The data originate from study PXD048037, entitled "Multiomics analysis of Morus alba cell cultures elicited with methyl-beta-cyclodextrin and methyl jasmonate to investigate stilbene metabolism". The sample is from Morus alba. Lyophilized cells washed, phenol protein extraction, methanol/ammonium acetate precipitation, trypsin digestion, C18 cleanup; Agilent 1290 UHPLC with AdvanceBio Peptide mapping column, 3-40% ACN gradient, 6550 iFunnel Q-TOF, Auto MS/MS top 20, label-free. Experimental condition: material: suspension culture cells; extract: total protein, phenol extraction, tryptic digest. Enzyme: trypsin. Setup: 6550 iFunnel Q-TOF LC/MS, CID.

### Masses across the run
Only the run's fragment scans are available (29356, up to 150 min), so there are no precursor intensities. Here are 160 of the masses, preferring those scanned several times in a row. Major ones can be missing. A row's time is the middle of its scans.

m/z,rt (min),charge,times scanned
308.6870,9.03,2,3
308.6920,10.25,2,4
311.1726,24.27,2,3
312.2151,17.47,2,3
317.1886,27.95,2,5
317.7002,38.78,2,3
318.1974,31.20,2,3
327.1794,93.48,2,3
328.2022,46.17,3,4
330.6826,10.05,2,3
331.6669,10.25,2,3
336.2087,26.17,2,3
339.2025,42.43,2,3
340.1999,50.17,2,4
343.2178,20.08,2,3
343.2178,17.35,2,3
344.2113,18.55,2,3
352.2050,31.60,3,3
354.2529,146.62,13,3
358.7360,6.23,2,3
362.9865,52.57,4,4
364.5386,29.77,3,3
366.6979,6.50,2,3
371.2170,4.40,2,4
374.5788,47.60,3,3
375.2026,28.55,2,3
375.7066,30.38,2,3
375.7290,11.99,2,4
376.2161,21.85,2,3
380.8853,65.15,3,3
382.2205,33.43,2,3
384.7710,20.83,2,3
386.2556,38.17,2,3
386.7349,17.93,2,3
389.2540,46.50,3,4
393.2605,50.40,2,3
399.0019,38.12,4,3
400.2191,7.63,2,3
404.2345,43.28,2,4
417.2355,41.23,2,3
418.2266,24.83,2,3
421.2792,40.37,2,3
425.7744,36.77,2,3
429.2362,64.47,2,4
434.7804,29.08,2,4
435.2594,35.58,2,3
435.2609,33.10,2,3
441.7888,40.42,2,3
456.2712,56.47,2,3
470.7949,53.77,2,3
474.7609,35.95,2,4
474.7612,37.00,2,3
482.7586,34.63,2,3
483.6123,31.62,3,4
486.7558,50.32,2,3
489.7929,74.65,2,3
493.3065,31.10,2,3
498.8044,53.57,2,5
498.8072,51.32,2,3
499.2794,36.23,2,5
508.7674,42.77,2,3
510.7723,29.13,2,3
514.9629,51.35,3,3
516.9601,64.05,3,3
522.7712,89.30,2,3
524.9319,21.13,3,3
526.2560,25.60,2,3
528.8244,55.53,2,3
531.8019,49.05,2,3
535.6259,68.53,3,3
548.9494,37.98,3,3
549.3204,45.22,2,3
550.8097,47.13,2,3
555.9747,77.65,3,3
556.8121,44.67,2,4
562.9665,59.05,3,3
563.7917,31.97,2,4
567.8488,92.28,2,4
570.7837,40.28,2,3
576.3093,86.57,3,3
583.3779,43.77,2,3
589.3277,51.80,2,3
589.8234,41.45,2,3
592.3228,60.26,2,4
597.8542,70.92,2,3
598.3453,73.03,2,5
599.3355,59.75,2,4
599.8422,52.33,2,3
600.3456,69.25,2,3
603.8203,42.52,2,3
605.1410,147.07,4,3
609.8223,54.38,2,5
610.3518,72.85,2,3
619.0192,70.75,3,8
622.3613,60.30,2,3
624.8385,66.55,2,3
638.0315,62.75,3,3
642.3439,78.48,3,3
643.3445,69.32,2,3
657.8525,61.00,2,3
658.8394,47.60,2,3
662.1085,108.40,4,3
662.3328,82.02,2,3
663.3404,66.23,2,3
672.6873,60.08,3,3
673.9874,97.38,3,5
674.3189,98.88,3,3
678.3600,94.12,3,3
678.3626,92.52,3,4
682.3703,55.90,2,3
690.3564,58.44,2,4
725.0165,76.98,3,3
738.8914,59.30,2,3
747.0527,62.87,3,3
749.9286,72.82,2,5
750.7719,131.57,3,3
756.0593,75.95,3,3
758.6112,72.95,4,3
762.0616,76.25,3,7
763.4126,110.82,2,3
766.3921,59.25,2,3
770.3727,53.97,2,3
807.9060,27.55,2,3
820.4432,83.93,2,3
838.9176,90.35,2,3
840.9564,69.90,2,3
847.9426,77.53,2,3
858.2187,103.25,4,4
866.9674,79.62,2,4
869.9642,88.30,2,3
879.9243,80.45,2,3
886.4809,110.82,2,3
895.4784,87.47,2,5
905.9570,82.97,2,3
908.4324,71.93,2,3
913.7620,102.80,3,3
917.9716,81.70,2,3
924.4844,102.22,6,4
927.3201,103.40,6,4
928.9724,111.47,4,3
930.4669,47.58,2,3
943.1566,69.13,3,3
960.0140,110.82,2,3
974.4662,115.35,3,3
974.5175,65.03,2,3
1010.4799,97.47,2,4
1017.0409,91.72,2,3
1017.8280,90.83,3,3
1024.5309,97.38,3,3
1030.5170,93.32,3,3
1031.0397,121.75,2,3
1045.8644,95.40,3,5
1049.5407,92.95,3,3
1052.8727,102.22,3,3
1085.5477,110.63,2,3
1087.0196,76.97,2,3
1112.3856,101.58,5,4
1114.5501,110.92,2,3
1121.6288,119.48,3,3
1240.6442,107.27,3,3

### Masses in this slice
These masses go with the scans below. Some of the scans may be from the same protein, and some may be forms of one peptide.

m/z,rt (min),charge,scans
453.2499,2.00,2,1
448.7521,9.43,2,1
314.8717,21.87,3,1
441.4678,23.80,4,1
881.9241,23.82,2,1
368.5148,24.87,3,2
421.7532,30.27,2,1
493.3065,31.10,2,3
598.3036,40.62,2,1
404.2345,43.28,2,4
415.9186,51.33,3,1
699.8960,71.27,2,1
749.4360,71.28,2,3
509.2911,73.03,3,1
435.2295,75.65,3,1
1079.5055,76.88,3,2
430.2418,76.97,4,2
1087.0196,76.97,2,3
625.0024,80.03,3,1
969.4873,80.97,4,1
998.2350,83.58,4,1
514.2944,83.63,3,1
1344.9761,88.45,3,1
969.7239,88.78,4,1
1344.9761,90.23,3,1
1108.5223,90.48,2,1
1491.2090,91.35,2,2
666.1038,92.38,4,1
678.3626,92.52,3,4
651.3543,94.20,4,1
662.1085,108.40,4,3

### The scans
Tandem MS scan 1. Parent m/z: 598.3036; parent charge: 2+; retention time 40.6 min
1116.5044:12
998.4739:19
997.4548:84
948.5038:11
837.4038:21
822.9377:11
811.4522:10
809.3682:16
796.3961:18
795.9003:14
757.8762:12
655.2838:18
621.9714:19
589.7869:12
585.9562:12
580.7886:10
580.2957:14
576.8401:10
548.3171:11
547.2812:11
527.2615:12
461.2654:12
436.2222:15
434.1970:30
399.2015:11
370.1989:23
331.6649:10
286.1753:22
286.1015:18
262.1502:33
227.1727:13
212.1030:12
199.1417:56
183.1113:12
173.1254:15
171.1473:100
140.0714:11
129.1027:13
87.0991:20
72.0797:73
Annotated peaks:
262.1502 y2 +SR
434.1970 y4 +GD
547.2812 y5 +I
809.3682 y7 +DF
997.4548 y9 +ST
199.1417 b2 +VV
286.1753 b3 +S
171.1473 a2
589.7869 p-NH3²⁺
72.0797 imm. V
Candidates, best first:
1. VVSTDFIGDSR	possible, 50%
2. VVSTDFLGDSR	possible, 50%
From: a variant or close relative of Glyceraldehyde-3-phosphate dehydrogenase (L484_006727, W9RTC6, Morus notabilis)

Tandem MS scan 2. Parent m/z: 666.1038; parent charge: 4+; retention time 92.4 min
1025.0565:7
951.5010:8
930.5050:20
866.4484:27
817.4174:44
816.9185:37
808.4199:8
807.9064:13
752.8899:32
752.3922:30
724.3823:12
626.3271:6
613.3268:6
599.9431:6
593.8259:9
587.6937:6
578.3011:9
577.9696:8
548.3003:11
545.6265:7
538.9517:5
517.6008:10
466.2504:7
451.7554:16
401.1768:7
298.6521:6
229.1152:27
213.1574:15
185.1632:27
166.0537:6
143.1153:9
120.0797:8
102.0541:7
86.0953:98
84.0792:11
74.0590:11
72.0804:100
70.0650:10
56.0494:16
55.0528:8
Annotated peaks:
74.0590 y1²⁺ +K
548.3003 y5
593.8259 y11²⁺
752.3922 y14²⁺ +GLM[Oxidation]
816.9185 y15²⁺ +E
866.4484 y16²⁺ +V
577.9696 y16³⁺
951.5010 y18²⁺ +GI
1025.0565 y19²⁺ +F
213.1574 b2 +VI
613.3268 b5 +NDK[Carbamyl]
817.4174 b7 +FG
930.5050 b8 +I
807.9064 y15-H2O²⁺
298.6521 b5-NH3²⁺
185.1632 a2
401.1768 NDK[Carbamyl] internal
72.0804 imm. V
84.0792 imm. K-NH3
86.0953 imm. L/I
102.0541 imm. E
120.0797 imm. F
578.3011 y16³⁺ 13C
752.8899 y14²⁺ 13C
Candidates, best first:
1. VINDK[Carbamyl]FGIVEGLM[Oxidation]TTVHSITATQK	unlikely, 25%
2. [Carbamyl]-VINDKFGIVEGLM[Oxidation]TTVHSITATQK	unlikely, 10%
3. anything else	likely, 65%
From: Glyceraldehyde-3-phosphate dehydrogenase (L484_006727, W9RTC6, Morus notabilis), if the peptide is right

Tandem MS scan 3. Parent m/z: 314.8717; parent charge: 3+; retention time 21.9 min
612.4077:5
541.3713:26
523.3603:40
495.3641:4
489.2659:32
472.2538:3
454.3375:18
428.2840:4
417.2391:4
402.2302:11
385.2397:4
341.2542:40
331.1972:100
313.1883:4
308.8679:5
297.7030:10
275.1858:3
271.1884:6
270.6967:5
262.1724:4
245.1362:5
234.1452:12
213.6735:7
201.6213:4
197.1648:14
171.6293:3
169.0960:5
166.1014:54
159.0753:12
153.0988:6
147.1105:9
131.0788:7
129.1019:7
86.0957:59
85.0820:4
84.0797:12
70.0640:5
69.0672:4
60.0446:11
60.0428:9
Annotated peaks:
147.1105 y1 +K
234.1452 y2 +S
331.1972 y3 +P
166.1014 y3²⁺
402.2302 y4 +A
201.6213 y4²⁺
489.2659 y5 +S
245.1362 y5²⁺
341.2542 b3 +KVI
454.3375 b4 +I
541.3713 b5 +S
271.1884 b5²⁺
612.4077 b6 +A
129.1019 y1-H2O
313.1883 y3-H2O
523.3603 b5-H2O
297.7030 b6-H2O²⁺
308.8679 p-H2O³⁺
159.0753 SA internal
169.0960 AP internal
60.0446 imm. S
70.0640 imm. P
84.0797 imm. K-NH3
86.0957 imm. L/I
Candidates, best first:
1. KVIISAPSK	confident, 99%
From: Glyceraldehyde-3-phosphate dehydrogenase (L484_006727, W9RTC6, Morus notabilis)

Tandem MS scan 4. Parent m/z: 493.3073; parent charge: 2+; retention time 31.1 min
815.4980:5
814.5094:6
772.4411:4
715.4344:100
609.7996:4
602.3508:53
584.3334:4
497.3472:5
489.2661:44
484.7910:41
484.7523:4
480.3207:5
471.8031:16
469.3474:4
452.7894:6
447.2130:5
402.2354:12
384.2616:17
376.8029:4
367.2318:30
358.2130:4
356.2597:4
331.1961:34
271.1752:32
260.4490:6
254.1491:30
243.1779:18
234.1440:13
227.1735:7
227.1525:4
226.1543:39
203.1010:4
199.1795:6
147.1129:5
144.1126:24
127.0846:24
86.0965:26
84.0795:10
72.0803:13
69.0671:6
Relative to scan 3, the neutral mass is about 43.01 Da heavier. Recurring here: that scan's y1, y2, y3, y4 and y5. Moved by the same mass: that scan's b3 to 384.2616, b4 to 497.3472.
Annotated peaks:
147.1129 y1 +K
234.1440 y2 +S
331.1961 y3 +P
402.2354 y4 +A
489.2661 y5 +S
602.3508 y6 +I
715.4344 y7 +I
814.5094 y8 +V
271.1752 b2 +K[Carbamyl]V
384.2616 b3 +I
497.3472 b4 +I
584.3334 y6-H2O
254.1491 b2-NH3
367.2318 b3-NH3
480.3207 b4-NH3
144.1126 a1
243.1779 a2
356.2597 a3
469.3474 a4
484.7910 p-NH3²⁺
199.1795 II-CO internal
227.1735 II internal
72.0803 imm. V
84.0795 imm. K-NH3
86.0965 imm. L/I
Candidates, best first:
1. K[Carbamyl]VIISAPSK	probable, 85%
2. anything else	unlikely, 15%
From: Glyceraldehyde-3-phosphate dehydrogenase (L484_006727, W9RTC6, Morus notabilis)

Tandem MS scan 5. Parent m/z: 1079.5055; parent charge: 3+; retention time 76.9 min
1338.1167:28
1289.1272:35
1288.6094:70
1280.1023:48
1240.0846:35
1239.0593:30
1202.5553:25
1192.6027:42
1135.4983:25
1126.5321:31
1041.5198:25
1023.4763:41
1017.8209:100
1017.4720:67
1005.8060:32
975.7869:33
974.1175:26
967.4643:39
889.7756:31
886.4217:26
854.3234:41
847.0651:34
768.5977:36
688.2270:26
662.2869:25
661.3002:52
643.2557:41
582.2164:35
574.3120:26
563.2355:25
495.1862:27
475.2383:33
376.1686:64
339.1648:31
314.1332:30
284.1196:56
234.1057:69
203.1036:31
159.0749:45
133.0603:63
Annotated peaks:
133.0603 y1 +N
234.1057 y2 +T
495.1862 y4 +C[Carbamidomethyl]T
582.2164 y5 +S
854.3234 y8 +SNA
1239.0593 y22²⁺
1288.6094 y23²⁺ +V
1338.1167 y24²⁺ +V
1017.4720 y27³⁺ +PMF
284.1196 b3 +DAP
661.3002 b6 +MFV
1280.1023 y23-NH3²⁺
159.0749 a2
376.1686 PMF internal
475.2383 PMFV internal
Candidates, best first:
1. DAPMFVVGVNEHEYKPELDIVSNASC[Carbamidomethyl]TTN	probable, 90%
From: Glyceraldehyde-3-phosphate dehydrogenase (L484_006727, W9RTC6, Morus notabilis)

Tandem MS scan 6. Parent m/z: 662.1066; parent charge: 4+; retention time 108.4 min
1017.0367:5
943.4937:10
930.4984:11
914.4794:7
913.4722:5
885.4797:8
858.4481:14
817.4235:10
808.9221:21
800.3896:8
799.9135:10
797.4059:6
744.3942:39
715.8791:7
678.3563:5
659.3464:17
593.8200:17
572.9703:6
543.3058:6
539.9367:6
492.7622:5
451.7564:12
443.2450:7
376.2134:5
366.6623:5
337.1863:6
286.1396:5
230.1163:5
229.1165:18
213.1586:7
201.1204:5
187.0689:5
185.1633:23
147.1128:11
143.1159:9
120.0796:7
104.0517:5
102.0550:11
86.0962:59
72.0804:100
Annotated peaks:
147.1128 y1 +K
376.2134 y3 +TQ
885.4797 y8
443.2450 y8²⁺
543.3058 y10²⁺ +TV
593.8200 y11²⁺ +T
659.3464 y12²⁺ +M
715.8791 y13²⁺ +L
744.3942 y14²⁺ +G
808.9221 y15²⁺ +E
858.4481 y16²⁺ +V
943.4937 y18²⁺ +GI
1017.0367 y19²⁺ +F
678.3563 y19³⁺
213.1586 b2 +VI
817.4235 b7
930.4984 b8 +I
799.9135 y15-H2O²⁺
800.3896 b7-NH3
913.4722 b8-NH3
185.1633 a2
187.0689 EG internal
201.1204 TV internal
229.1165 VE internal
286.1396 VEG internal
72.0804 imm. V
86.0962 imm. L/I
102.0550 imm. E
104.0517 imm. M
120.0796 imm. F
Candidates, best first:
1. VINDK[Carbamyl]FGIVEGLMTTVHSITATQK	likely, 80%
2. [Carbamyl]-VINDKFGIVEGLMTTVHSITATQK	unlikely, 5%
3. anything else	unlikely, 15%
From: Glyceraldehyde-3-phosphate dehydrogenase (L484_006727, W9RTC6, Morus notabilis)

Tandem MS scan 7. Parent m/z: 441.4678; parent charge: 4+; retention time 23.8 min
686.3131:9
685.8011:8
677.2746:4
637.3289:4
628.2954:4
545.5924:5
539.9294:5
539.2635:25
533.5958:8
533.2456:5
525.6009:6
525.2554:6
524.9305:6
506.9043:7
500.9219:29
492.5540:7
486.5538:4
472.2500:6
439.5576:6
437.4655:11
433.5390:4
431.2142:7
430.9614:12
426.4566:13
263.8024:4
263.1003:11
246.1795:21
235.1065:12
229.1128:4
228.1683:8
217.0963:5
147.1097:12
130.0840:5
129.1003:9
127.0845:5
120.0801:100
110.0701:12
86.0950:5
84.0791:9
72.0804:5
Annotated peaks: no ion series assigned
Candidates, best first: unidentified

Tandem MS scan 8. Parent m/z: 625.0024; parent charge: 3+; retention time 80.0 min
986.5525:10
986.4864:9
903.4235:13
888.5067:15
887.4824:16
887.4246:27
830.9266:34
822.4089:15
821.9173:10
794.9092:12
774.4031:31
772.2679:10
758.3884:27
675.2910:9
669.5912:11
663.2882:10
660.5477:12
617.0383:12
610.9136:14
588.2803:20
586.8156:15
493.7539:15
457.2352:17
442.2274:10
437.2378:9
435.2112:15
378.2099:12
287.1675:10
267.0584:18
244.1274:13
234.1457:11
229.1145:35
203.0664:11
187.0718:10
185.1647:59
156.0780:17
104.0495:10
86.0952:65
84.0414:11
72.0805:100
Annotated peaks:
156.0780 y1 +H
457.2352 y4 +TTV
588.2803 y5 +M
758.3884 y7 +GL
887.4246 y8 +E
986.4864 y9 +V
493.7539 y9²⁺
830.9266 y15²⁺
442.2274 b4
774.4031 b7 +KFG
887.4824 b8 +I
986.5525 b9 +V
586.8156 b11²⁺ +EG
435.2112 y8-H2O²⁺
821.9173 y15-H2O²⁺
822.4089 y15-NH3²⁺
185.1647 a2
187.0718 EG internal
244.1274 DK internal
72.0805 imm. V
86.0952 imm. L/I
104.0495 imm. M
Candidates, best first:
1. VINDKFGIVEGLMTTVH	confident, 99%
From: Glyceraldehyde-3-phosphate dehydrogenase (L484_006727, W9RTC6, Morus notabilis)

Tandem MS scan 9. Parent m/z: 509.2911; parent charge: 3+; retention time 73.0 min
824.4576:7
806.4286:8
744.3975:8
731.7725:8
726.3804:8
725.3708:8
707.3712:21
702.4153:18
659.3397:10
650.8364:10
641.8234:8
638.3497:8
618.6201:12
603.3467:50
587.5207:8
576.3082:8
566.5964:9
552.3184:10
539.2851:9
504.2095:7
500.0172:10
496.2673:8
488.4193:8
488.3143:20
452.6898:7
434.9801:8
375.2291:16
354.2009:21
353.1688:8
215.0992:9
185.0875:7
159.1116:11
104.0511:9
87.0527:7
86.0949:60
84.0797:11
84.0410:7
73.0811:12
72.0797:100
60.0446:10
Annotated peaks:
375.2291 y3 +TVR
488.3143 y4 +L
603.3467 y5 +D
702.4153 y6 +V
539.2851 b5
638.3497 b6 +V
725.3708 b7 +S
824.4576 b8 +V
707.3712 b7-H2O
806.4286 b8-H2O
60.0446 imm. S
72.0797 imm. V
86.0949 imm. L/I
Candidates, best first:
1. [Formyl]-VPTVNVSVVDLTVR	likely, 80%
2. VPT[Formyl]VNVSVVDLTVR	unlikely, 5%
3. anything else	unlikely, 15%
From: a variant or close relative of Glyceraldehyde-3-phosphate dehydrogenase (L484_006727, W9RTC6, Morus notabilis)

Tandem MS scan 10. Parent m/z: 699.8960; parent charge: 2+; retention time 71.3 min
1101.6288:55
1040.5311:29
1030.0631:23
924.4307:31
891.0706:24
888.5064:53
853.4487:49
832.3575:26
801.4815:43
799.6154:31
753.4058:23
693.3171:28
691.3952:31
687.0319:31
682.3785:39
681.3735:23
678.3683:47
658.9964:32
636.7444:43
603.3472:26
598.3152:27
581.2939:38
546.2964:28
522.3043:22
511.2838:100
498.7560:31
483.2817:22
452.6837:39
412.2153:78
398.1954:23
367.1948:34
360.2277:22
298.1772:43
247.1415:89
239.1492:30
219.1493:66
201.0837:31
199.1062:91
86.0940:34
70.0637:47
Annotated peaks:
603.3472 y5
801.4815 y7 +VV
888.5064 y8 +S
1101.6288 y10 +NV
199.1062 b2 +PT
298.1772 b3 +V
412.2153 b4 +N
511.2838 b5 +V
598.3152 b6 +S
581.2939 b6-NH3
70.0637 imm. P
86.0940 imm. L/I
Candidates, best first:
1. PTVNVSVVDLTVR	probable, 90%
From: a variant or close relative of Glyceraldehyde-3-phosphate dehydrogenase (L484_006727, W9RTC6, Morus notabilis)

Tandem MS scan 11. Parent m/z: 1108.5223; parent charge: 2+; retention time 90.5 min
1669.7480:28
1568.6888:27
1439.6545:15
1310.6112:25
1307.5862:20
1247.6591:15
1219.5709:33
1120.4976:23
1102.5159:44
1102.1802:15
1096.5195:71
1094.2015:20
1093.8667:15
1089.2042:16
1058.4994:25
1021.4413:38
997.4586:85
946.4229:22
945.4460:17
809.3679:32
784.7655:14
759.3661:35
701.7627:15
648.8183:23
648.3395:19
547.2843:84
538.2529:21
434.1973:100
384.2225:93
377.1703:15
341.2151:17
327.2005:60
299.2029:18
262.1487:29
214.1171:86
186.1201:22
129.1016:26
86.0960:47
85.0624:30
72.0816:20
Annotated peaks:
262.1487 y2 +SR
377.1703 y3 +D
434.1973 y4 +G
809.3679 y7 +DFI
997.4586 y9 +ST
1096.5195 y10 +V
1310.6112 y12 +DV
1439.6545 y13 +E
1568.6888 y14 +E
1058.4994 y19²⁺
214.1171 b2 +[Carbamyl]-GI
327.2005 b3 +L
384.2225 b4 +G
547.2843 b5 +Y
1021.4413 b9
1120.4976 b10 +V
1219.5709 b11 +V
1669.7480 b15
759.3661 b7-H2O
186.1201 a2
299.2029 a3
72.0816 imm. V
86.0960 imm. L/I
Candidates, best first:
1. [Carbamyl]-GILGYTEEDVVSTDFIGDSR	probable, 90%
From: a variant or close relative of Glyceraldehyde-3-phosphate dehydrogenase (L484_006727, W9RTC6, Morus notabilis)

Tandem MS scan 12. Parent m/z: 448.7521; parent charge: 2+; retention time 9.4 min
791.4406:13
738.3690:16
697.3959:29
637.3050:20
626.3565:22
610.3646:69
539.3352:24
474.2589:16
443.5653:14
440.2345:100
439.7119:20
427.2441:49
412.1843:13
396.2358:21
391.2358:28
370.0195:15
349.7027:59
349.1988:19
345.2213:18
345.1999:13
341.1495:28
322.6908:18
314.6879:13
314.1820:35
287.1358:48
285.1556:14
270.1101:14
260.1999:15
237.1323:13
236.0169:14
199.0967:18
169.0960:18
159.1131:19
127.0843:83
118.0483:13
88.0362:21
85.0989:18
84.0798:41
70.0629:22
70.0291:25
Annotated peaks: no ion series assigned
Candidates, best first: no reliable match

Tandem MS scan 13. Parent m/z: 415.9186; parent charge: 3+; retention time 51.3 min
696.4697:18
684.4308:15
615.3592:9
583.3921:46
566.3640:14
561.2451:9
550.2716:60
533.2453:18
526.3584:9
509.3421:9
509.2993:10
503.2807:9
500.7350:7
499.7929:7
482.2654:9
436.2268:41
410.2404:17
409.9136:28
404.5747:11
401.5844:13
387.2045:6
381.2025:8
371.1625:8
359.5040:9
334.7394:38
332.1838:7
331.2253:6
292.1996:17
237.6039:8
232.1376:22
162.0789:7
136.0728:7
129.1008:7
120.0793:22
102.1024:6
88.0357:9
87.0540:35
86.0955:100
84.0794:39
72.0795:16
Annotated peaks:
232.1376 y2 +GR
436.2268 y4 +GF
550.2716 y5 +N
332.1838 y6²⁺ +I
583.3921 b5
292.1996 b5²⁺
696.4697 b6 +I
533.2453 y5-NH3
509.3421 b4-NH3
566.3640 b5-NH3
409.9136 p-H2O³⁺
410.2404 p-NH3³⁺
84.0794 imm. K-NH3
86.0955 imm. L/I
87.0540 imm. N
120.0793 imm. F
Candidates, best first:
1. KIK[Carbamyl]IGINGFGR	unlikely, 25%
2. K[Carbamyl]IKIGINGFGR	unlikely, 15%
3. anything else	possible, 60%
From: Glyceraldehyde-3-phosphate dehydrogenase (L484_006727, W9RTC6, Morus notabilis), if the peptide is right

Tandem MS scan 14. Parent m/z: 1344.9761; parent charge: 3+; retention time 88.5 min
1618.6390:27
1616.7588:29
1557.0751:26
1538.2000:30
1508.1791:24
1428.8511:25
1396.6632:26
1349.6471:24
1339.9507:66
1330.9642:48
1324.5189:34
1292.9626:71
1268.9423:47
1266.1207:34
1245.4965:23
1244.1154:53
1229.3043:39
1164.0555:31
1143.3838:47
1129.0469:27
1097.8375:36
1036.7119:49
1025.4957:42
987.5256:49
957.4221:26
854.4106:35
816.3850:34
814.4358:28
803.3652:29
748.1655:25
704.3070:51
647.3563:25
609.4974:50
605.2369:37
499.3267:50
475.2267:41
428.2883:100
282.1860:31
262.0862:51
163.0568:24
Annotated peaks:
428.2883 y4
499.3267 y5 +A
987.5256 y9
605.2369 b5
704.3070 b6 +V
803.3652 b7 +V
1164.0555 b20²⁺
1349.6471 b24²⁺
1129.0469 y21-NH3²⁺
Candidates, best first:
1. [Carbamyl]-DAPMFVVGVNEHEYKPELDIVSNASC[Carbamidomethyl]TTNC[Carbamidomethyl]LAPLAK	unlikely, 30%
2. anything else	likely, 70%
From: Glyceraldehyde-3-phosphate dehydrogenase (L484_006727, W9RTC6, Morus notabilis), if the peptide is right

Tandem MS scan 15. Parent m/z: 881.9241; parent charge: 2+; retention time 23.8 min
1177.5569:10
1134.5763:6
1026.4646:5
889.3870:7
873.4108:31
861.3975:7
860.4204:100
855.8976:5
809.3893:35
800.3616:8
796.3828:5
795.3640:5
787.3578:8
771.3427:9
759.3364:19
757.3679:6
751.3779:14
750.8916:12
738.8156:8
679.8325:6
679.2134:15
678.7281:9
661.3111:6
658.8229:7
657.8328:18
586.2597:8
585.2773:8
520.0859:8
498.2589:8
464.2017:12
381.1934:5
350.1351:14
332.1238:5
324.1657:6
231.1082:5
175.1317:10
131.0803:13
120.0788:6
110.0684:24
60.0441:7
Annotated peaks:
498.2589 y4
657.8328 y10²⁺
350.1351 b3 +FDS
586.2597 b5 +VH
771.3427 b7 +GQ
759.3364 b12²⁺
332.1238 b3-H2O
800.3616 b13-NH3²⁺
873.4108 p-NH3²⁺
324.1657 SVH internal
60.0441 imm. S
110.0684 imm. H
120.0788 imm. F
Candidates, best first:
1. FDSVHGQWK[Carbamyl]HHDVK	unlikely, 30%
2. FDSVHGQWKHHDVK[Carbamyl]	unlikely, 5%
3. anything else	likely, 65%
From: Glyceraldehyde-3-phosphate dehydrogenase (L484_006727, W9RTC6, Morus notabilis), if the peptide is right

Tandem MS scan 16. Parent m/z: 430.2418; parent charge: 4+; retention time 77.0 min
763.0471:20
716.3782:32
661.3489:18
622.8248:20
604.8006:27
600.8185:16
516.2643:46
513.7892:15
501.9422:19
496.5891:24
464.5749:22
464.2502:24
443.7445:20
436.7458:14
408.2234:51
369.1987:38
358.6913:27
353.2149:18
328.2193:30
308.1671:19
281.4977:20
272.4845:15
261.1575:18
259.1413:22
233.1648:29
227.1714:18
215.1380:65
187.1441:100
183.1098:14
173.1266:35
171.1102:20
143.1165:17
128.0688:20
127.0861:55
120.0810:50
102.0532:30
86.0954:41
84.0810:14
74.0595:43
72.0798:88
Annotated peaks:
369.1987 y3 +GHR
516.2643 y4 +F
308.1671 y5²⁺ +V
716.3782 y6 +T
358.6913 y6²⁺
408.2234 y7²⁺ +V
272.4845 y7³⁺
443.7445 y8²⁺ +A
464.2502 y12³⁺
501.9422 y13³⁺ +L
215.1380 b2 +TL
328.2193 b3 +L
661.3489 b6 +FGE
74.0595 a1
187.1441 a2
143.1165 AV-CO internal
171.1102 AV internal
227.1714 LL internal
233.1648 LF-CO internal
261.1575 LF internal
72.0798 imm. V
86.0954 imm. L/I
102.0532 imm. E
120.0810 imm. F
Candidates, best first:
1. TLLFGEK[Carbamyl]AVTVFGHR	probable, 85%
2. anything else	unlikely, 15%
From: Glyceraldehyde-3-phosphate dehydrogenase (L484_006727, W9RTC6, Morus notabilis)

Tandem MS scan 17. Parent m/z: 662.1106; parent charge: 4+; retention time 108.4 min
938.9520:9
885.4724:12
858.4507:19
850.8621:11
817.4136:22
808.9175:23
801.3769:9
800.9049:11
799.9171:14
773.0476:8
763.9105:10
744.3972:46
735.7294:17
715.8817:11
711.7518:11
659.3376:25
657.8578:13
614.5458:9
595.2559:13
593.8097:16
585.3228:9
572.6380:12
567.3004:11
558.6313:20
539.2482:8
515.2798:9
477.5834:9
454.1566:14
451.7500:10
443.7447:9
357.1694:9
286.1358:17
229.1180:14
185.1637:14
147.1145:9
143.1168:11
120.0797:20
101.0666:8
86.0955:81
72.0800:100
Annotated peaks:
147.1145 y1 +K
885.4724 y8
659.3376 y12²⁺
715.8817 y13²⁺ +L
477.5834 y13³⁺
744.3972 y14²⁺ +G
808.9175 y15²⁺ +E
858.4507 y16²⁺ +V
572.6380 y16³⁺
817.4136 b7
515.2798 b9²⁺ +IV
585.3228 y11-NH3²⁺
799.9171 y15-H2O²⁺
657.8578 p-NH3⁴⁺
229.1180 VE internal
286.1358 VEG internal
72.0800 imm. V
86.0955 imm. L/I
120.0797 imm. F
Candidates, best first:
1. [Carbamyl]-VINDKFGIVEGLMTTVHSITATQK	unlikely, 20%
2. VINDK[Carbamyl]FGIVEGLMTTVHSITATQK	unlikely, 20%
3. anything else	possible, 60%
From: Glyceraldehyde-3-phosphate dehydrogenase (L484_006727, W9RTC6, Morus notabilis), if the peptide is right

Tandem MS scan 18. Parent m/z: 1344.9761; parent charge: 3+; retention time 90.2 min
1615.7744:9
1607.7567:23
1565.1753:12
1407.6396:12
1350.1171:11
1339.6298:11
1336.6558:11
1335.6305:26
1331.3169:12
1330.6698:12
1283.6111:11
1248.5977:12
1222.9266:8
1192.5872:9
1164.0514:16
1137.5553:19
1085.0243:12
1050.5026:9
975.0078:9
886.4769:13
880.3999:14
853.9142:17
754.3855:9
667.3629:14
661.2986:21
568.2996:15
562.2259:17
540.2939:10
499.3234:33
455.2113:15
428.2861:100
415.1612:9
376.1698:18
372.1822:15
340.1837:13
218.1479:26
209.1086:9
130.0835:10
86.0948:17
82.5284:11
Annotated peaks: no ion series assigned
Candidates, best first: no reliable match

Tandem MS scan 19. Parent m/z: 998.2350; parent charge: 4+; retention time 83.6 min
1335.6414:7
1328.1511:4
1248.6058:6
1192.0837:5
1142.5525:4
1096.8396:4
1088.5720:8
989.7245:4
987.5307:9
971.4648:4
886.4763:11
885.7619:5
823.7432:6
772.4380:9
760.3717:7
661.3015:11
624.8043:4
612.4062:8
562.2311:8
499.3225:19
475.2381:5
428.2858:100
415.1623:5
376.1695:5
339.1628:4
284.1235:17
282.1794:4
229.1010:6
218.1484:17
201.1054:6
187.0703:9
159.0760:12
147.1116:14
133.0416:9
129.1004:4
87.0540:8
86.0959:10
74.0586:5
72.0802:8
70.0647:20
Against scan 5, the neutral mass is about 753.42 Da heavier. Recurring here: scan 5's b3 and b6. Shifted by that mass: scan 5's y1 to 886.4763 (y8 here), y2 to 987.5307 (y9 here), y4 to 1248.6058 (y11 here), y5 to 1335.6414 (y12 here).
Annotated peaks:
147.1116 y1 +K
74.0586 y1²⁺
218.1484 y2 +A
428.2858 y4 +PL
499.3225 y5 +A
612.4062 y6 +L
772.4380 y7 +C[Carbamidomethyl]
886.4763 y8 +N
987.5307 y9 +T
1088.5720 y10 +T
1248.6058 y11 +C[Carbamidomethyl]
624.8043 y11²⁺
1335.6414 y12 +S
187.0703 b2 +DA
284.1235 b3 +P
415.1623 b4 +M
562.2311 b5 +F
661.3015 b6 +V
760.3717 b7 +V
1142.5525 b20²⁺
1192.0837 b21²⁺ +V
1328.1511 b24²⁺ +SNA
885.7619 b24³⁺
129.1004 y1-H2O
159.0760 a2
201.1054 PM-CO internal
229.1010 PM internal
282.1794 LAP internal
376.1695 PMF internal
475.2381 PMFV internal
70.0647 imm. P
72.0802 imm. V
86.0959 imm. L/I
87.0540 imm. N
133.0416 imm. C(cam)
Candidates, best first:
1. DAPMFVVGVNEHEYKPELDIVSNASC[Carbamidomethyl]TTNC[Carbamidomethyl]LAPLAK	confident, 99%
From: Glyceraldehyde-3-phosphate dehydrogenase (L484_006727, W9RTC6, Morus notabilis)

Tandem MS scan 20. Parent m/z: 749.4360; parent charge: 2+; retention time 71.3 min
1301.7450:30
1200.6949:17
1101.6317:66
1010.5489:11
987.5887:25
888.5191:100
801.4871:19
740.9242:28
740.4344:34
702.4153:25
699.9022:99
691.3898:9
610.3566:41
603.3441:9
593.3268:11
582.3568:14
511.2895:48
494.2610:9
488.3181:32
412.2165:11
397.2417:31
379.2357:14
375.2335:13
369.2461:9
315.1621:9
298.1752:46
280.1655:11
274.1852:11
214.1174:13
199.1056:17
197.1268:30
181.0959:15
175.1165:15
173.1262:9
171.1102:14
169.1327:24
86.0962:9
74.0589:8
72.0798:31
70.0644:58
Relative to scan 10, the neutral mass is about 99.08 Da heavier. The peaks in common include that scan's y5, y7, y8 and y10. Shifted by that mass: that scan's b4 to 511.2895 (b5 here), b5 to 610.3566 (b6 here).
Annotated peaks:
175.1165 y1 +R
274.1852 y2 +V
375.2335 y3 +T
488.3181 y4 +L
603.3441 y5 +D
702.4153 y6 +V
801.4871 y7 +V
888.5191 y8 +S
987.5887 y9 +V
1101.6317 y10 +N
1200.6949 y11 +V
1301.7450 y12 +T
699.9022 y13²⁺ +P
197.1268 b2 +VP
298.1752 b3 +T
397.2417 b4 +V
511.2895 b5 +N
610.3566 b6 +V
1010.5489 b10
691.3898 y13-NH3²⁺
280.1655 b3-H2O
379.2357 b4-H2O
494.2610 b5-NH3
593.3268 b6-NH3
169.1327 a2
582.3568 a6
740.4344 p-H2O²⁺
740.9242 p-NH3²⁺
181.0959 PT-H2O internal
199.1056 PT internal
214.1174 VN internal
412.2165 PTVN internal
70.0644 imm. P
72.0798 imm. V
74.0589 imm. T
86.0962 imm. L/I
Candidates, best first:
1. VPTVNVSVVDLTVR	confident, 99%
From: a variant or close relative of Glyceraldehyde-3-phosphate dehydrogenase (L484_006727, W9RTC6, Morus notabilis)

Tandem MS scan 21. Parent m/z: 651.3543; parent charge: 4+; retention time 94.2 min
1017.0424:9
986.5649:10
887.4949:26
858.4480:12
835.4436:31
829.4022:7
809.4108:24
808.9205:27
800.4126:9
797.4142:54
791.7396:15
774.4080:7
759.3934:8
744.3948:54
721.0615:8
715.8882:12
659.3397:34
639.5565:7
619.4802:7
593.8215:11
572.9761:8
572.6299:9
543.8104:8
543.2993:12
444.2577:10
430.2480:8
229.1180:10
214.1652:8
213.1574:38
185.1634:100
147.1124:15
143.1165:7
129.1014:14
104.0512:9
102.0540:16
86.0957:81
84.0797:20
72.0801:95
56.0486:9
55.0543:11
Against scan 8, the neutral mass is about 729.40 Da heavier. Recurring here: that scan's b7, b8 and b9. Shifted by that mass, divided by the ion's charge: that scan's y9²⁺ to 858.4480 (y16²⁺ here).
Annotated peaks:
147.1124 y1 +K
543.2993 y10²⁺
593.8215 y11²⁺ +T
659.3397 y12²⁺ +M
715.8882 y13²⁺ +L
744.3948 y14²⁺ +G
808.9205 y15²⁺ +E
858.4480 y16²⁺ +V
572.6299 y16³⁺
1017.0424 y19²⁺ +FGI
721.0615 y20³⁺ +K
797.4142 y22³⁺ +ND
213.1574 b2 +VI
774.4080 b7
887.4949 b8 +I
444.2577 b8²⁺
986.5649 b9 +V
759.3934 b14²⁺
129.1014 y1-H2O
800.4126 y15-NH3²⁺
185.1634 a2
229.1180 VE internal
72.0801 imm. V
84.0797 imm. K-NH3
86.0957 imm. L/I
102.0540 imm. E
104.0512 imm. M
Candidates, best first:
1. VINDKFGIVEGLMTTVHSITATQK	confident, 99%
From: Glyceraldehyde-3-phosphate dehydrogenase (L484_006727, W9RTC6, Morus notabilis)

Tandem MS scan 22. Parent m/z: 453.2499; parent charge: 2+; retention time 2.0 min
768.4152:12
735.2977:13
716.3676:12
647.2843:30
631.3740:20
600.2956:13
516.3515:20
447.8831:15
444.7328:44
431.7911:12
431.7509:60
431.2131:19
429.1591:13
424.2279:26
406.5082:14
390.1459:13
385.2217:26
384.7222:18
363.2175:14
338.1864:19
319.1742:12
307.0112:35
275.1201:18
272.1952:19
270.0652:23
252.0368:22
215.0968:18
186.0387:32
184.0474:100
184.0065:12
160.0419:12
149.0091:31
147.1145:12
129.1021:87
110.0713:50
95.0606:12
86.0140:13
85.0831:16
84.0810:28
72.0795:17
Annotated peaks:
147.1145 y1 +K
516.3515 y4 +VK[Carbamyl]V
631.3740 y5 +D
384.7222 y6²⁺ +H
275.1201 b2 +HH
390.1459 b3 +D
129.1021 y1-H2O
444.7328 p-NH3²⁺
72.0795 imm. V
84.0810 imm. K-NH3
110.0713 imm. H
Candidates, best first:
1. HHDVK[Carbamyl]VK	possible, 45%
2. anything else	possible, 55%
From: Glyceraldehyde-3-phosphate dehydrogenase (L484_006727, W9RTC6, Morus notabilis), if the peptide is right

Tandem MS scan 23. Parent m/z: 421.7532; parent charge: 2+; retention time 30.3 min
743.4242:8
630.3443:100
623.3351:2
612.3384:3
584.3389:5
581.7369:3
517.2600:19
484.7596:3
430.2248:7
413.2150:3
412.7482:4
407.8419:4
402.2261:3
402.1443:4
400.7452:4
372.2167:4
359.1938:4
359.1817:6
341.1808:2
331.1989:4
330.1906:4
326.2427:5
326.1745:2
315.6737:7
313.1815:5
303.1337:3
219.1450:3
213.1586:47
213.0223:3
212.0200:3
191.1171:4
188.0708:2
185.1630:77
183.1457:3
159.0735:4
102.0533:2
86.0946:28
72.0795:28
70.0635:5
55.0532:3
Annotated peaks:
359.1938 y3 +PS[Formyl]K
430.2248 y4 +A
517.2600 y5 +S
630.3443 y6 +I
315.6737 y6²⁺
743.4242 y7 +I
372.2167 y7²⁺
213.1586 b2 +VI
326.2427 b3 +I
341.1808 y3-H2O
612.3384 y6-H2O
185.1630 a2
412.7482 p-H2O²⁺
70.0635 imm. P
72.0795 imm. V
86.0946 imm. L/I
Candidates, best first:
1. VIISAPS[Formyl]K	likely, 80%
2. anything else	unlikely, 20%
From: Glyceraldehyde-3-phosphate dehydrogenase (L484_006727, W9RTC6, Morus notabilis), if the peptide is right

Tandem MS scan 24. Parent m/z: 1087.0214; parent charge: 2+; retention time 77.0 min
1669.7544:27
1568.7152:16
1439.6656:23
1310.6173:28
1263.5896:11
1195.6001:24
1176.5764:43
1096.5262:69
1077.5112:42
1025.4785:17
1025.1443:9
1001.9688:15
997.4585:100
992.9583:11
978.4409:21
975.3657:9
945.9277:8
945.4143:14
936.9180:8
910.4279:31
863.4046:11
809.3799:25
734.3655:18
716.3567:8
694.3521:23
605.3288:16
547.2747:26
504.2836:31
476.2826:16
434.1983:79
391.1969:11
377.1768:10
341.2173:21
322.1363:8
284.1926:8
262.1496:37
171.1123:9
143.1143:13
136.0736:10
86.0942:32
Compared with scan 11, the neutral mass is about 43.00 Da lighter. Recurring here: that scan's y3, y4, y7, y9, y10, y12, y13 and y14. Moved by the same mass: scan 11's b2 to 171.1123, b3 to 284.1926, b4 to 341.2173, b5 to 504.2836, b9 to 978.4409.
Annotated peaks:
262.1496 y2 +SR
377.1768 y3 +D
434.1983 y4 +G
547.2747 y5 +I
694.3521 y6 +F
809.3799 y7 +D
910.4279 y8 +T
997.4585 y9 +S
1096.5262 y10 +V
1195.6001 y11 +V
1310.6173 y12 +D
1439.6656 y13 +E
1568.7152 y14 +E
1669.7544 y15 +T
945.4143 y17²⁺ +GY
1001.9688 y18²⁺ +L
171.1123 b2 +GI
284.1926 b3 +L
341.2173 b4 +G
504.2836 b5 +Y
605.3288 b6 +T
734.3655 b7 +E
863.4046 b8 +E
978.4409 b9 +D
1077.5112 b10 +V
1176.5764 b11 +V
936.9180 y17-NH3²⁺
992.9583 y18-H2O²⁺
716.3567 b7-H2O
476.2826 a5
86.0942 imm. L/I
136.0736 imm. Y
Candidates, best first:
1. GILGYTEEDVVSTDFIGDSR	confident, 99%
From: a variant or close relative of Glyceraldehyde-3-phosphate dehydrogenase (L484_006727, W9RTC6, Morus notabilis)

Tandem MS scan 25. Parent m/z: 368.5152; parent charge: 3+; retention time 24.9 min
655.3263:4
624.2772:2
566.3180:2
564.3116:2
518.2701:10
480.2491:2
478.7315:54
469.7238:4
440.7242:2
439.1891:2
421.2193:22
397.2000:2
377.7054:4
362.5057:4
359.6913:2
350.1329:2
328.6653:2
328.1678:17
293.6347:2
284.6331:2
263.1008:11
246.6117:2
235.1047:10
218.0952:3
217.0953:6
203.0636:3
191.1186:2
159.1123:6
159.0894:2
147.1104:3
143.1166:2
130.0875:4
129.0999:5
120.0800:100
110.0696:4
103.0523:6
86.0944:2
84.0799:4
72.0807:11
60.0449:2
Annotated peaks:
147.1104 y1 +K
518.2701 y4 +GQW
655.3263 y5 +H
328.1678 y5²⁺
377.7054 y6²⁺ +V
421.2193 y7²⁺ +S
478.7315 y8²⁺ +D
263.1008 b2 +FD
350.1329 b3 +S
293.6347 b5²⁺ +VH
130.0875 y1-NH3
469.7238 y8-H2O²⁺
284.6331 b5-H2O²⁺
235.1047 a2
362.5057 p-H2O³⁺
203.0636 DS internal
439.1891 DSVH internal
60.0449 imm. S
72.0807 imm. V
84.0799 imm. K-NH3
110.0696 imm. H
120.0800 imm. F
159.0894 imm. W
Candidates, best first:
1. FDSVHGQWK	confident, 99%
From: Glyceraldehyde-3-phosphate dehydrogenase (L484_006727, W9RTC6, Morus notabilis)

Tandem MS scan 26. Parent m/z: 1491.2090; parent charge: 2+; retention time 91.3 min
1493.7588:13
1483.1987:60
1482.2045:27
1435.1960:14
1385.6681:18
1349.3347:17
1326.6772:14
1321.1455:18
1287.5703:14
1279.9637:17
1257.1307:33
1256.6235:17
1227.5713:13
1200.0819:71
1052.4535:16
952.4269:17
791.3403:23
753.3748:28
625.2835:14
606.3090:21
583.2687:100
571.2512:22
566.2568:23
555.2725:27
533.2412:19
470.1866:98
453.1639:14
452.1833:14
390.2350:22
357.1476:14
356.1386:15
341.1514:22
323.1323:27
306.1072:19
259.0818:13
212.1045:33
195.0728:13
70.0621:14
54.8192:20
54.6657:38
Annotated peaks: no ion series assigned
Candidates, best first: unidentified

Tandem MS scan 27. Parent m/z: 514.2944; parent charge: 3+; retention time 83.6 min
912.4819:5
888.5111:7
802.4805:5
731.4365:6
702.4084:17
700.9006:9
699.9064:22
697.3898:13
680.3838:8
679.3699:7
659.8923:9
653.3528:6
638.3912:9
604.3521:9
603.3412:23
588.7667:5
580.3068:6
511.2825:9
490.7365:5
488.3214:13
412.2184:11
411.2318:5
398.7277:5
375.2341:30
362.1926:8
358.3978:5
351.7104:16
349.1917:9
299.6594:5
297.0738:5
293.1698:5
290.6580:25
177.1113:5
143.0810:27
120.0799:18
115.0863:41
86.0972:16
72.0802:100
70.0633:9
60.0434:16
Annotated peaks:
375.2341 y3 +TVR
488.3214 y4 +L
603.3412 y5 +D
702.4084 y6 +V
351.7104 y6²⁺
888.5111 y8 +SV
699.9064 y13²⁺
143.0810 b1 +[Carbamyl]-V
653.3528 b6
293.1698 y5-H2O²⁺
115.0863 a1
412.2184 PTVN internal
511.2825 PTVNV internal
60.0434 imm. S
70.0633 imm. P
72.0802 imm. V
86.0972 imm. L/I
Candidates, best first:
1. [Carbamyl]-VPTVNVSVVDLTVR	possible, 40%
2. anything else	possible, 60%
From: a variant or close relative of Glyceraldehyde-3-phosphate dehydrogenase (L484_006727, W9RTC6, Morus notabilis), if the peptide is right

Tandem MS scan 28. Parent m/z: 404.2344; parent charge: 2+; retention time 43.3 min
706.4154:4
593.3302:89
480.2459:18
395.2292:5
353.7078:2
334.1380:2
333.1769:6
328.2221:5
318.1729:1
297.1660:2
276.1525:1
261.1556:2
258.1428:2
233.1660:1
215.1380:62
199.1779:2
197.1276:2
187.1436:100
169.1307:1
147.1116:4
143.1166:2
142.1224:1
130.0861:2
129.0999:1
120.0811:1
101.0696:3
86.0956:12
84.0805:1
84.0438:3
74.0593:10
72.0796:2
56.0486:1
Annotated peaks:
147.1116 y1 +K
276.1525 y2 +E
333.1769 y3 +G
480.2459 y4 +F
593.3302 y5 +L
297.1660 y5²⁺
706.4154 y6 +L
353.7078 y6²⁺
215.1380 b2 +TL
328.2221 b3 +L
130.0861 y1-NH3
258.1428 y2-H2O
197.1276 b2-H2O
74.0593 a1
187.1436 a2
395.2292 p-H2O²⁺
334.1380 FGE internal
84.0438 imm. E-H2O
84.0805 imm. K-NH3
86.0956 imm. L/I
120.0811 imm. F
Candidates, best first:
1. TLLFGEK	confident, 99%
From: Glyceraldehyde-3-phosphate dehydrogenase (L484_006727, W9RTC6, Morus notabilis)

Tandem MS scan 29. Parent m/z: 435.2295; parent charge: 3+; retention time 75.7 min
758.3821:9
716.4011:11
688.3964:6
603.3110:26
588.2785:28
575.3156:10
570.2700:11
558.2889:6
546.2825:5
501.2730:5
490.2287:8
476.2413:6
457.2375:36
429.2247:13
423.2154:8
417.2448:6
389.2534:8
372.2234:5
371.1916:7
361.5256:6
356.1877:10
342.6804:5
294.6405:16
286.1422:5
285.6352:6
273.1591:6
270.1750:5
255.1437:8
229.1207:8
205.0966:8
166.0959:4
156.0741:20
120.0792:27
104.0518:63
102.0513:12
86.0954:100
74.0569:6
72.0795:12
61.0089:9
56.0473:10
Compared with scan 8, this peptide measures about 569.32 Da lighter. The peaks in common include scan 8's y1, y4, y5 and y7. Shifted by that mass: that scan's b9 to 417.2448 (b4 here).
Annotated peaks:
156.0741 y1 +H
255.1437 y2 +V
356.1877 y3 +T
457.2375 y4 +T
229.1207 y4²⁺
588.2785 y5 +M
294.6405 y5²⁺
758.3821 y7 +GL
205.0966 b2 +FG
417.2448 b4 +IV
546.2825 b5 +E
603.3110 b6 +G
716.4011 b7 +L
570.2700 y5-H2O
285.6352 y5-H2O²⁺
389.2534 a4
575.3156 a6
688.3964 a7
429.2247 p-H2O³⁺
72.0795 imm. V
86.0954 imm. L/I
104.0518 imm. M
120.0792 imm. F
Candidates, best first:
1. FGIVEGLMTTVH	confident, 99%
From: Glyceraldehyde-3-phosphate dehydrogenase (L484_006727, W9RTC6, Morus notabilis)

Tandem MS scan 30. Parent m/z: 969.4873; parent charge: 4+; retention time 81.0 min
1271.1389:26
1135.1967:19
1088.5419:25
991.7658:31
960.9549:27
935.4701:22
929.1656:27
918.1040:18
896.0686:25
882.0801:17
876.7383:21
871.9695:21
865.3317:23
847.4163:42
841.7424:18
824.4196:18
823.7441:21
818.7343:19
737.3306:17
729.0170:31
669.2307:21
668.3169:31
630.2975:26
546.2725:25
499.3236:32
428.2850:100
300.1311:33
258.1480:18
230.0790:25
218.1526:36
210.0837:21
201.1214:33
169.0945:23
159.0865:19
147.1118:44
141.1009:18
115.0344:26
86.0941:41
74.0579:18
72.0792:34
Relative to scan 19, the neutral mass is about 114.99 Da lighter. Shared peaks include that scan's y1, y2, y4 and y5. Shifted by that mass, divided by the ion's charge: scan 19's b24³⁺ to 847.4163 (b23³⁺ here).
Annotated peaks:
147.1118 y1 +K
218.1526 y2 +A
428.2850 y4 +PL
499.3236 y5 +A
668.3169 y12²⁺
169.0945 b2 +AP
546.2725 b5 +MFV
737.3306 b13²⁺
823.7441 b22³⁺
847.4163 b23³⁺ +A
201.1214 y2-NH3
141.1009 a2
72.0792 imm. V
86.0941 imm. L/I
Candidates, best first:
1. APMFVVGVNEHEYKPELDIVSNASC[Carbamidomethyl]TTNC[Carbamidomethyl]LAPLAK	probable, 90%
From: Glyceraldehyde-3-phosphate dehydrogenase (L484_006727, W9RTC6, Morus notabilis)

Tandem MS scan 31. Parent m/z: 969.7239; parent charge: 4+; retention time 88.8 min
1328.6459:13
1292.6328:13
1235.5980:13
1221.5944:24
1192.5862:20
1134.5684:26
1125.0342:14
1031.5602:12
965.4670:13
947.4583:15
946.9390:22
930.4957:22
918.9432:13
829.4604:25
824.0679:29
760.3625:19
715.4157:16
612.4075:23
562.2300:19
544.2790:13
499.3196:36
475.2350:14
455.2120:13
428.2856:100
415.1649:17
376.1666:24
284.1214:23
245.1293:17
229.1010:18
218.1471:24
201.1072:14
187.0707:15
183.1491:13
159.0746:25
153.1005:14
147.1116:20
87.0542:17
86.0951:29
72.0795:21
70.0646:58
Relative to scan 19, the neutral mass is about 114.04 Da lighter. Recurring here: scan 19's b4, b5, b7, y1, y2, y4, y5 and y6. Moved by the same mass: that scan's y11 to 1134.5684, y12 to 1221.5944.
Annotated peaks:
147.1116 y1 +K
218.1471 y2 +A
428.2856 y4 +PL
499.3196 y5 +A
612.4075 y6 +L
715.4157 y7 +C
829.4604 y8 +N
930.4957 y9 +T
1031.5602 y10 +T
1134.5684 y11 +C
1221.5944 y12 +S
1292.6328 y13 +A
187.0707 b2 +DA
284.1214 b3 +P
415.1649 b4 +M
562.2300 b5 +F
760.3625 b7 +VV
1235.5980 b22²⁺
824.0679 b22³⁺
159.0746 a2
965.4670 p-NH3⁴⁺
201.1072 PM-CO internal
229.1010 PM internal
376.1666 PMF internal
455.2120 PELD internal
475.2350 PMFV internal
70.0646 imm. P
72.0795 imm. V
86.0951 imm. L/I
87.0542 imm. N
Candidates, best first:
1. DAPMFVVGVNEHEYKPELDIVSNASCTTNCLAPLAK	confident, 99%
From: Glyceraldehyde-3-phosphate dehydrogenase (L484_006727, W9RTC6, Morus notabilis)

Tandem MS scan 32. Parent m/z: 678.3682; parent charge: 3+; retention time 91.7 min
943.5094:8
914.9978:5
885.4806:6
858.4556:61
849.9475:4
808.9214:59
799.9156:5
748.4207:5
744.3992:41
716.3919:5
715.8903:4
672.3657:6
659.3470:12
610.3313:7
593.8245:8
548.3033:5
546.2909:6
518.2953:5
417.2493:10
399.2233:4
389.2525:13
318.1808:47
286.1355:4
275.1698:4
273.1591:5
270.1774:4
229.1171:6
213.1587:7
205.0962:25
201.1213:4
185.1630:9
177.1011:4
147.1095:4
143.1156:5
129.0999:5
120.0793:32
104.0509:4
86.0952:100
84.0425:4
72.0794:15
Compared with scan 21, the neutral mass is about 569.31 Da lighter. Shared peaks include scan 21's y11²⁺, y12²⁺, y13²⁺, y14²⁺, y15²⁺ and y16²⁺. Moved by the same mass: scan 21's b7 to 205.0962 (b2 here), b8 to 318.1808 (b3 here), b9 to 417.2493 (b4 here).
Annotated peaks:
275.1698 y2 +QK
548.3033 y5 +TAT
748.4207 y7 +SI
885.4806 y8 +H
593.8245 y11²⁺ +TTV
659.3470 y12²⁺ +M
715.8903 y13²⁺ +L
744.3992 y14²⁺ +G
808.9214 y15²⁺ +E
858.4556 y16²⁺ +V
914.9978 y17²⁺ +I
610.3313 y17³⁺
943.5094 y18²⁺ +G
205.0962 b2 +FG
318.1808 b3 +I
417.2493 b4 +V
546.2909 b5 +E
716.3919 b7 +GL
799.9156 y15-H2O²⁺
849.9475 y16-NH3²⁺
177.1011 a2
389.2525 a4
518.2953 a5
672.3657 p-H2O³⁺
185.1630 IV-CO internal
213.1587 IV internal
229.1171 VE internal
399.2233 GIVE internal
72.0794 imm. V
86.0952 imm. L/I
104.0509 imm. M
120.0793 imm. F
Candidates, best first:
1. FGIVEGLMTTVHSITATQK	probable, 90%
From: Glyceraldehyde-3-phosphate dehydrogenase (L484_006727, W9RTC6, Morus notabilis)

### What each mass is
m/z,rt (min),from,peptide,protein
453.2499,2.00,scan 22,HHDVK[Carbamyl]VK (only a guess),"Glyceraldehyde-3-phosphate dehydrogenase (W9RTC6), if the peptide is right"
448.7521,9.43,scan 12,not assigned,-
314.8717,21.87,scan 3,KVIISAPSK,Glyceraldehyde-3-phosphate dehydrogenase (W9RTC6)
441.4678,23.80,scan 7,not assigned,-
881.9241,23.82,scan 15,FDSVHGQWK[Carbamyl]HHDVK (only a guess),"Glyceraldehyde-3-phosphate dehydrogenase (W9RTC6), if the peptide is right"
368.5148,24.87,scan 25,FDSVHGQWK,Glyceraldehyde-3-phosphate dehydrogenase (W9RTC6)
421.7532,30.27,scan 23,VIISAPS[Formyl]K (uncertain),"Glyceraldehyde-3-phosphate dehydrogenase (W9RTC6), if the peptide is right"
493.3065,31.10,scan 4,K[Carbamyl]VIISAPSK,Glyceraldehyde-3-phosphate dehydrogenase (W9RTC6)
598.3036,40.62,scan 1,VVSTDFIGDSR (I or L uncertain),a variant or close relative of Glyceraldehyde-3-phosphate dehydrogenase (W9RTC6)
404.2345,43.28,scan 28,TLLFGEK,Glyceraldehyde-3-phosphate dehydrogenase (W9RTC6)
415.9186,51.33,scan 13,KIK[Carbamyl]IGINGFGR (only a guess),"Glyceraldehyde-3-phosphate dehydrogenase (W9RTC6), if the peptide is right"
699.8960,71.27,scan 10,PTVNVSVVDLTVR,a variant or close relative of Glyceraldehyde-3-phosphate dehydrogenase (W9RTC6)
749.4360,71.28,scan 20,VPTVNVSVVDLTVR,a variant or close relative of Glyceraldehyde-3-phosphate dehydrogenase (W9RTC6)
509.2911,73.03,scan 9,[Formyl]-VPTVNVSVVDLTVR (site uncertain),a variant or close relative of Glyceraldehyde-3-phosphate dehydrogenase (W9RTC6)
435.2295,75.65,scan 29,FGIVEGLMTTVH,Glyceraldehyde-3-phosphate dehydrogenase (W9RTC6)
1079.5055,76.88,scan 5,DAPMFVVGVNEHEYKPELDIVSNASC[Carbamidomethyl]TTN,Glyceraldehyde-3-phosphate dehydrogenase (W9RTC6)
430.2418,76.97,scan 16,TLLFGEK[Carbamyl]AVTVFGHR,Glyceraldehyde-3-phosphate dehydrogenase (W9RTC6)
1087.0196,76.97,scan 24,GILGYTEEDVVSTDFIGDSR,a variant or close relative of Glyceraldehyde-3-phosphate dehydrogenase (W9RTC6)
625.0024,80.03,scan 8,VINDKFGIVEGLMTTVH,Glyceraldehyde-3-phosphate dehydrogenase (W9RTC6)
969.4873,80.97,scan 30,APMFVVGVNEHEYKPELDIVSNASC[Carbamidomethyl]TTNC[Carbamidomethyl]LAPLAK,Glyceraldehyde-3-phosphate dehydrogenase (W9RTC6)
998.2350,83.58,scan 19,DAPMFVVGVNEHEYKPELDIVSNASC[Carbamidomethyl]TTNC[Carbamidomethyl]LAPLAK,Glyceraldehyde-3-phosphate dehydrogenase (W9RTC6)
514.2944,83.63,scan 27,[Carbamyl]-VPTVNVSVVDLTVR (only a guess),"a variant or close relative of Glyceraldehyde-3-phosphate dehydrogenase (W9RTC6), if the peptide is right"
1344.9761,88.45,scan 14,[Carbamyl]-DAPMFVVGVNEHEYKPELDIVSNASC[Carbamidomethyl]TTNC[Carbamidomethyl]LAPLAK (only a guess),"Glyceraldehyde-3-phosphate dehydrogenase (W9RTC6), if the peptide is right"
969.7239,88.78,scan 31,DAPMFVVGVNEHEYKPELDIVSNASCTTNCLAPLAK,Glyceraldehyde-3-phosphate dehydrogenase (W9RTC6)
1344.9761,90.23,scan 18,not assigned,-
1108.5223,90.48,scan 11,[Carbamyl]-GILGYTEEDVVSTDFIGDSR,a variant or close relative of Glyceraldehyde-3-phosphate dehydrogenase (W9RTC6)
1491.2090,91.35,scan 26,not assigned,-
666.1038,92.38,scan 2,VINDK[Carbamyl]FGIVEGLM[Oxidation]TTVHSITATQK (only a guess),"Glyceraldehyde-3-phosphate dehydrogenase (W9RTC6), if the peptide is right"
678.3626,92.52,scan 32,FGIVEGLMTTVHSITATQK,Glyceraldehyde-3-phosphate dehydrogenase (W9RTC6)
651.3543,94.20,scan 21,VINDKFGIVEGLMTTVHSITATQK,Glyceraldehyde-3-phosphate dehydrogenase (W9RTC6)
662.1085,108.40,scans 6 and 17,VINDK[Carbamyl]FGIVEGLMTTVHSITATQK (site uncertain),Glyceraldehyde-3-phosphate dehydrogenase (W9RTC6)

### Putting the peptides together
- Scans 1, 3, 4, 5, 6, 8, 9, 10, 11, 16, 19, 20, 21, 24, 25, 28, 29, 30, 31 and 32: 15 peptides of Glyceraldehyde-3-phosphate dehydrogenase (L484_006727, W9RTC6, Morus notabilis) or of its close relatives. Scans 2, 13, 14, 15, 17, 22, 23 and 27 may belong here too.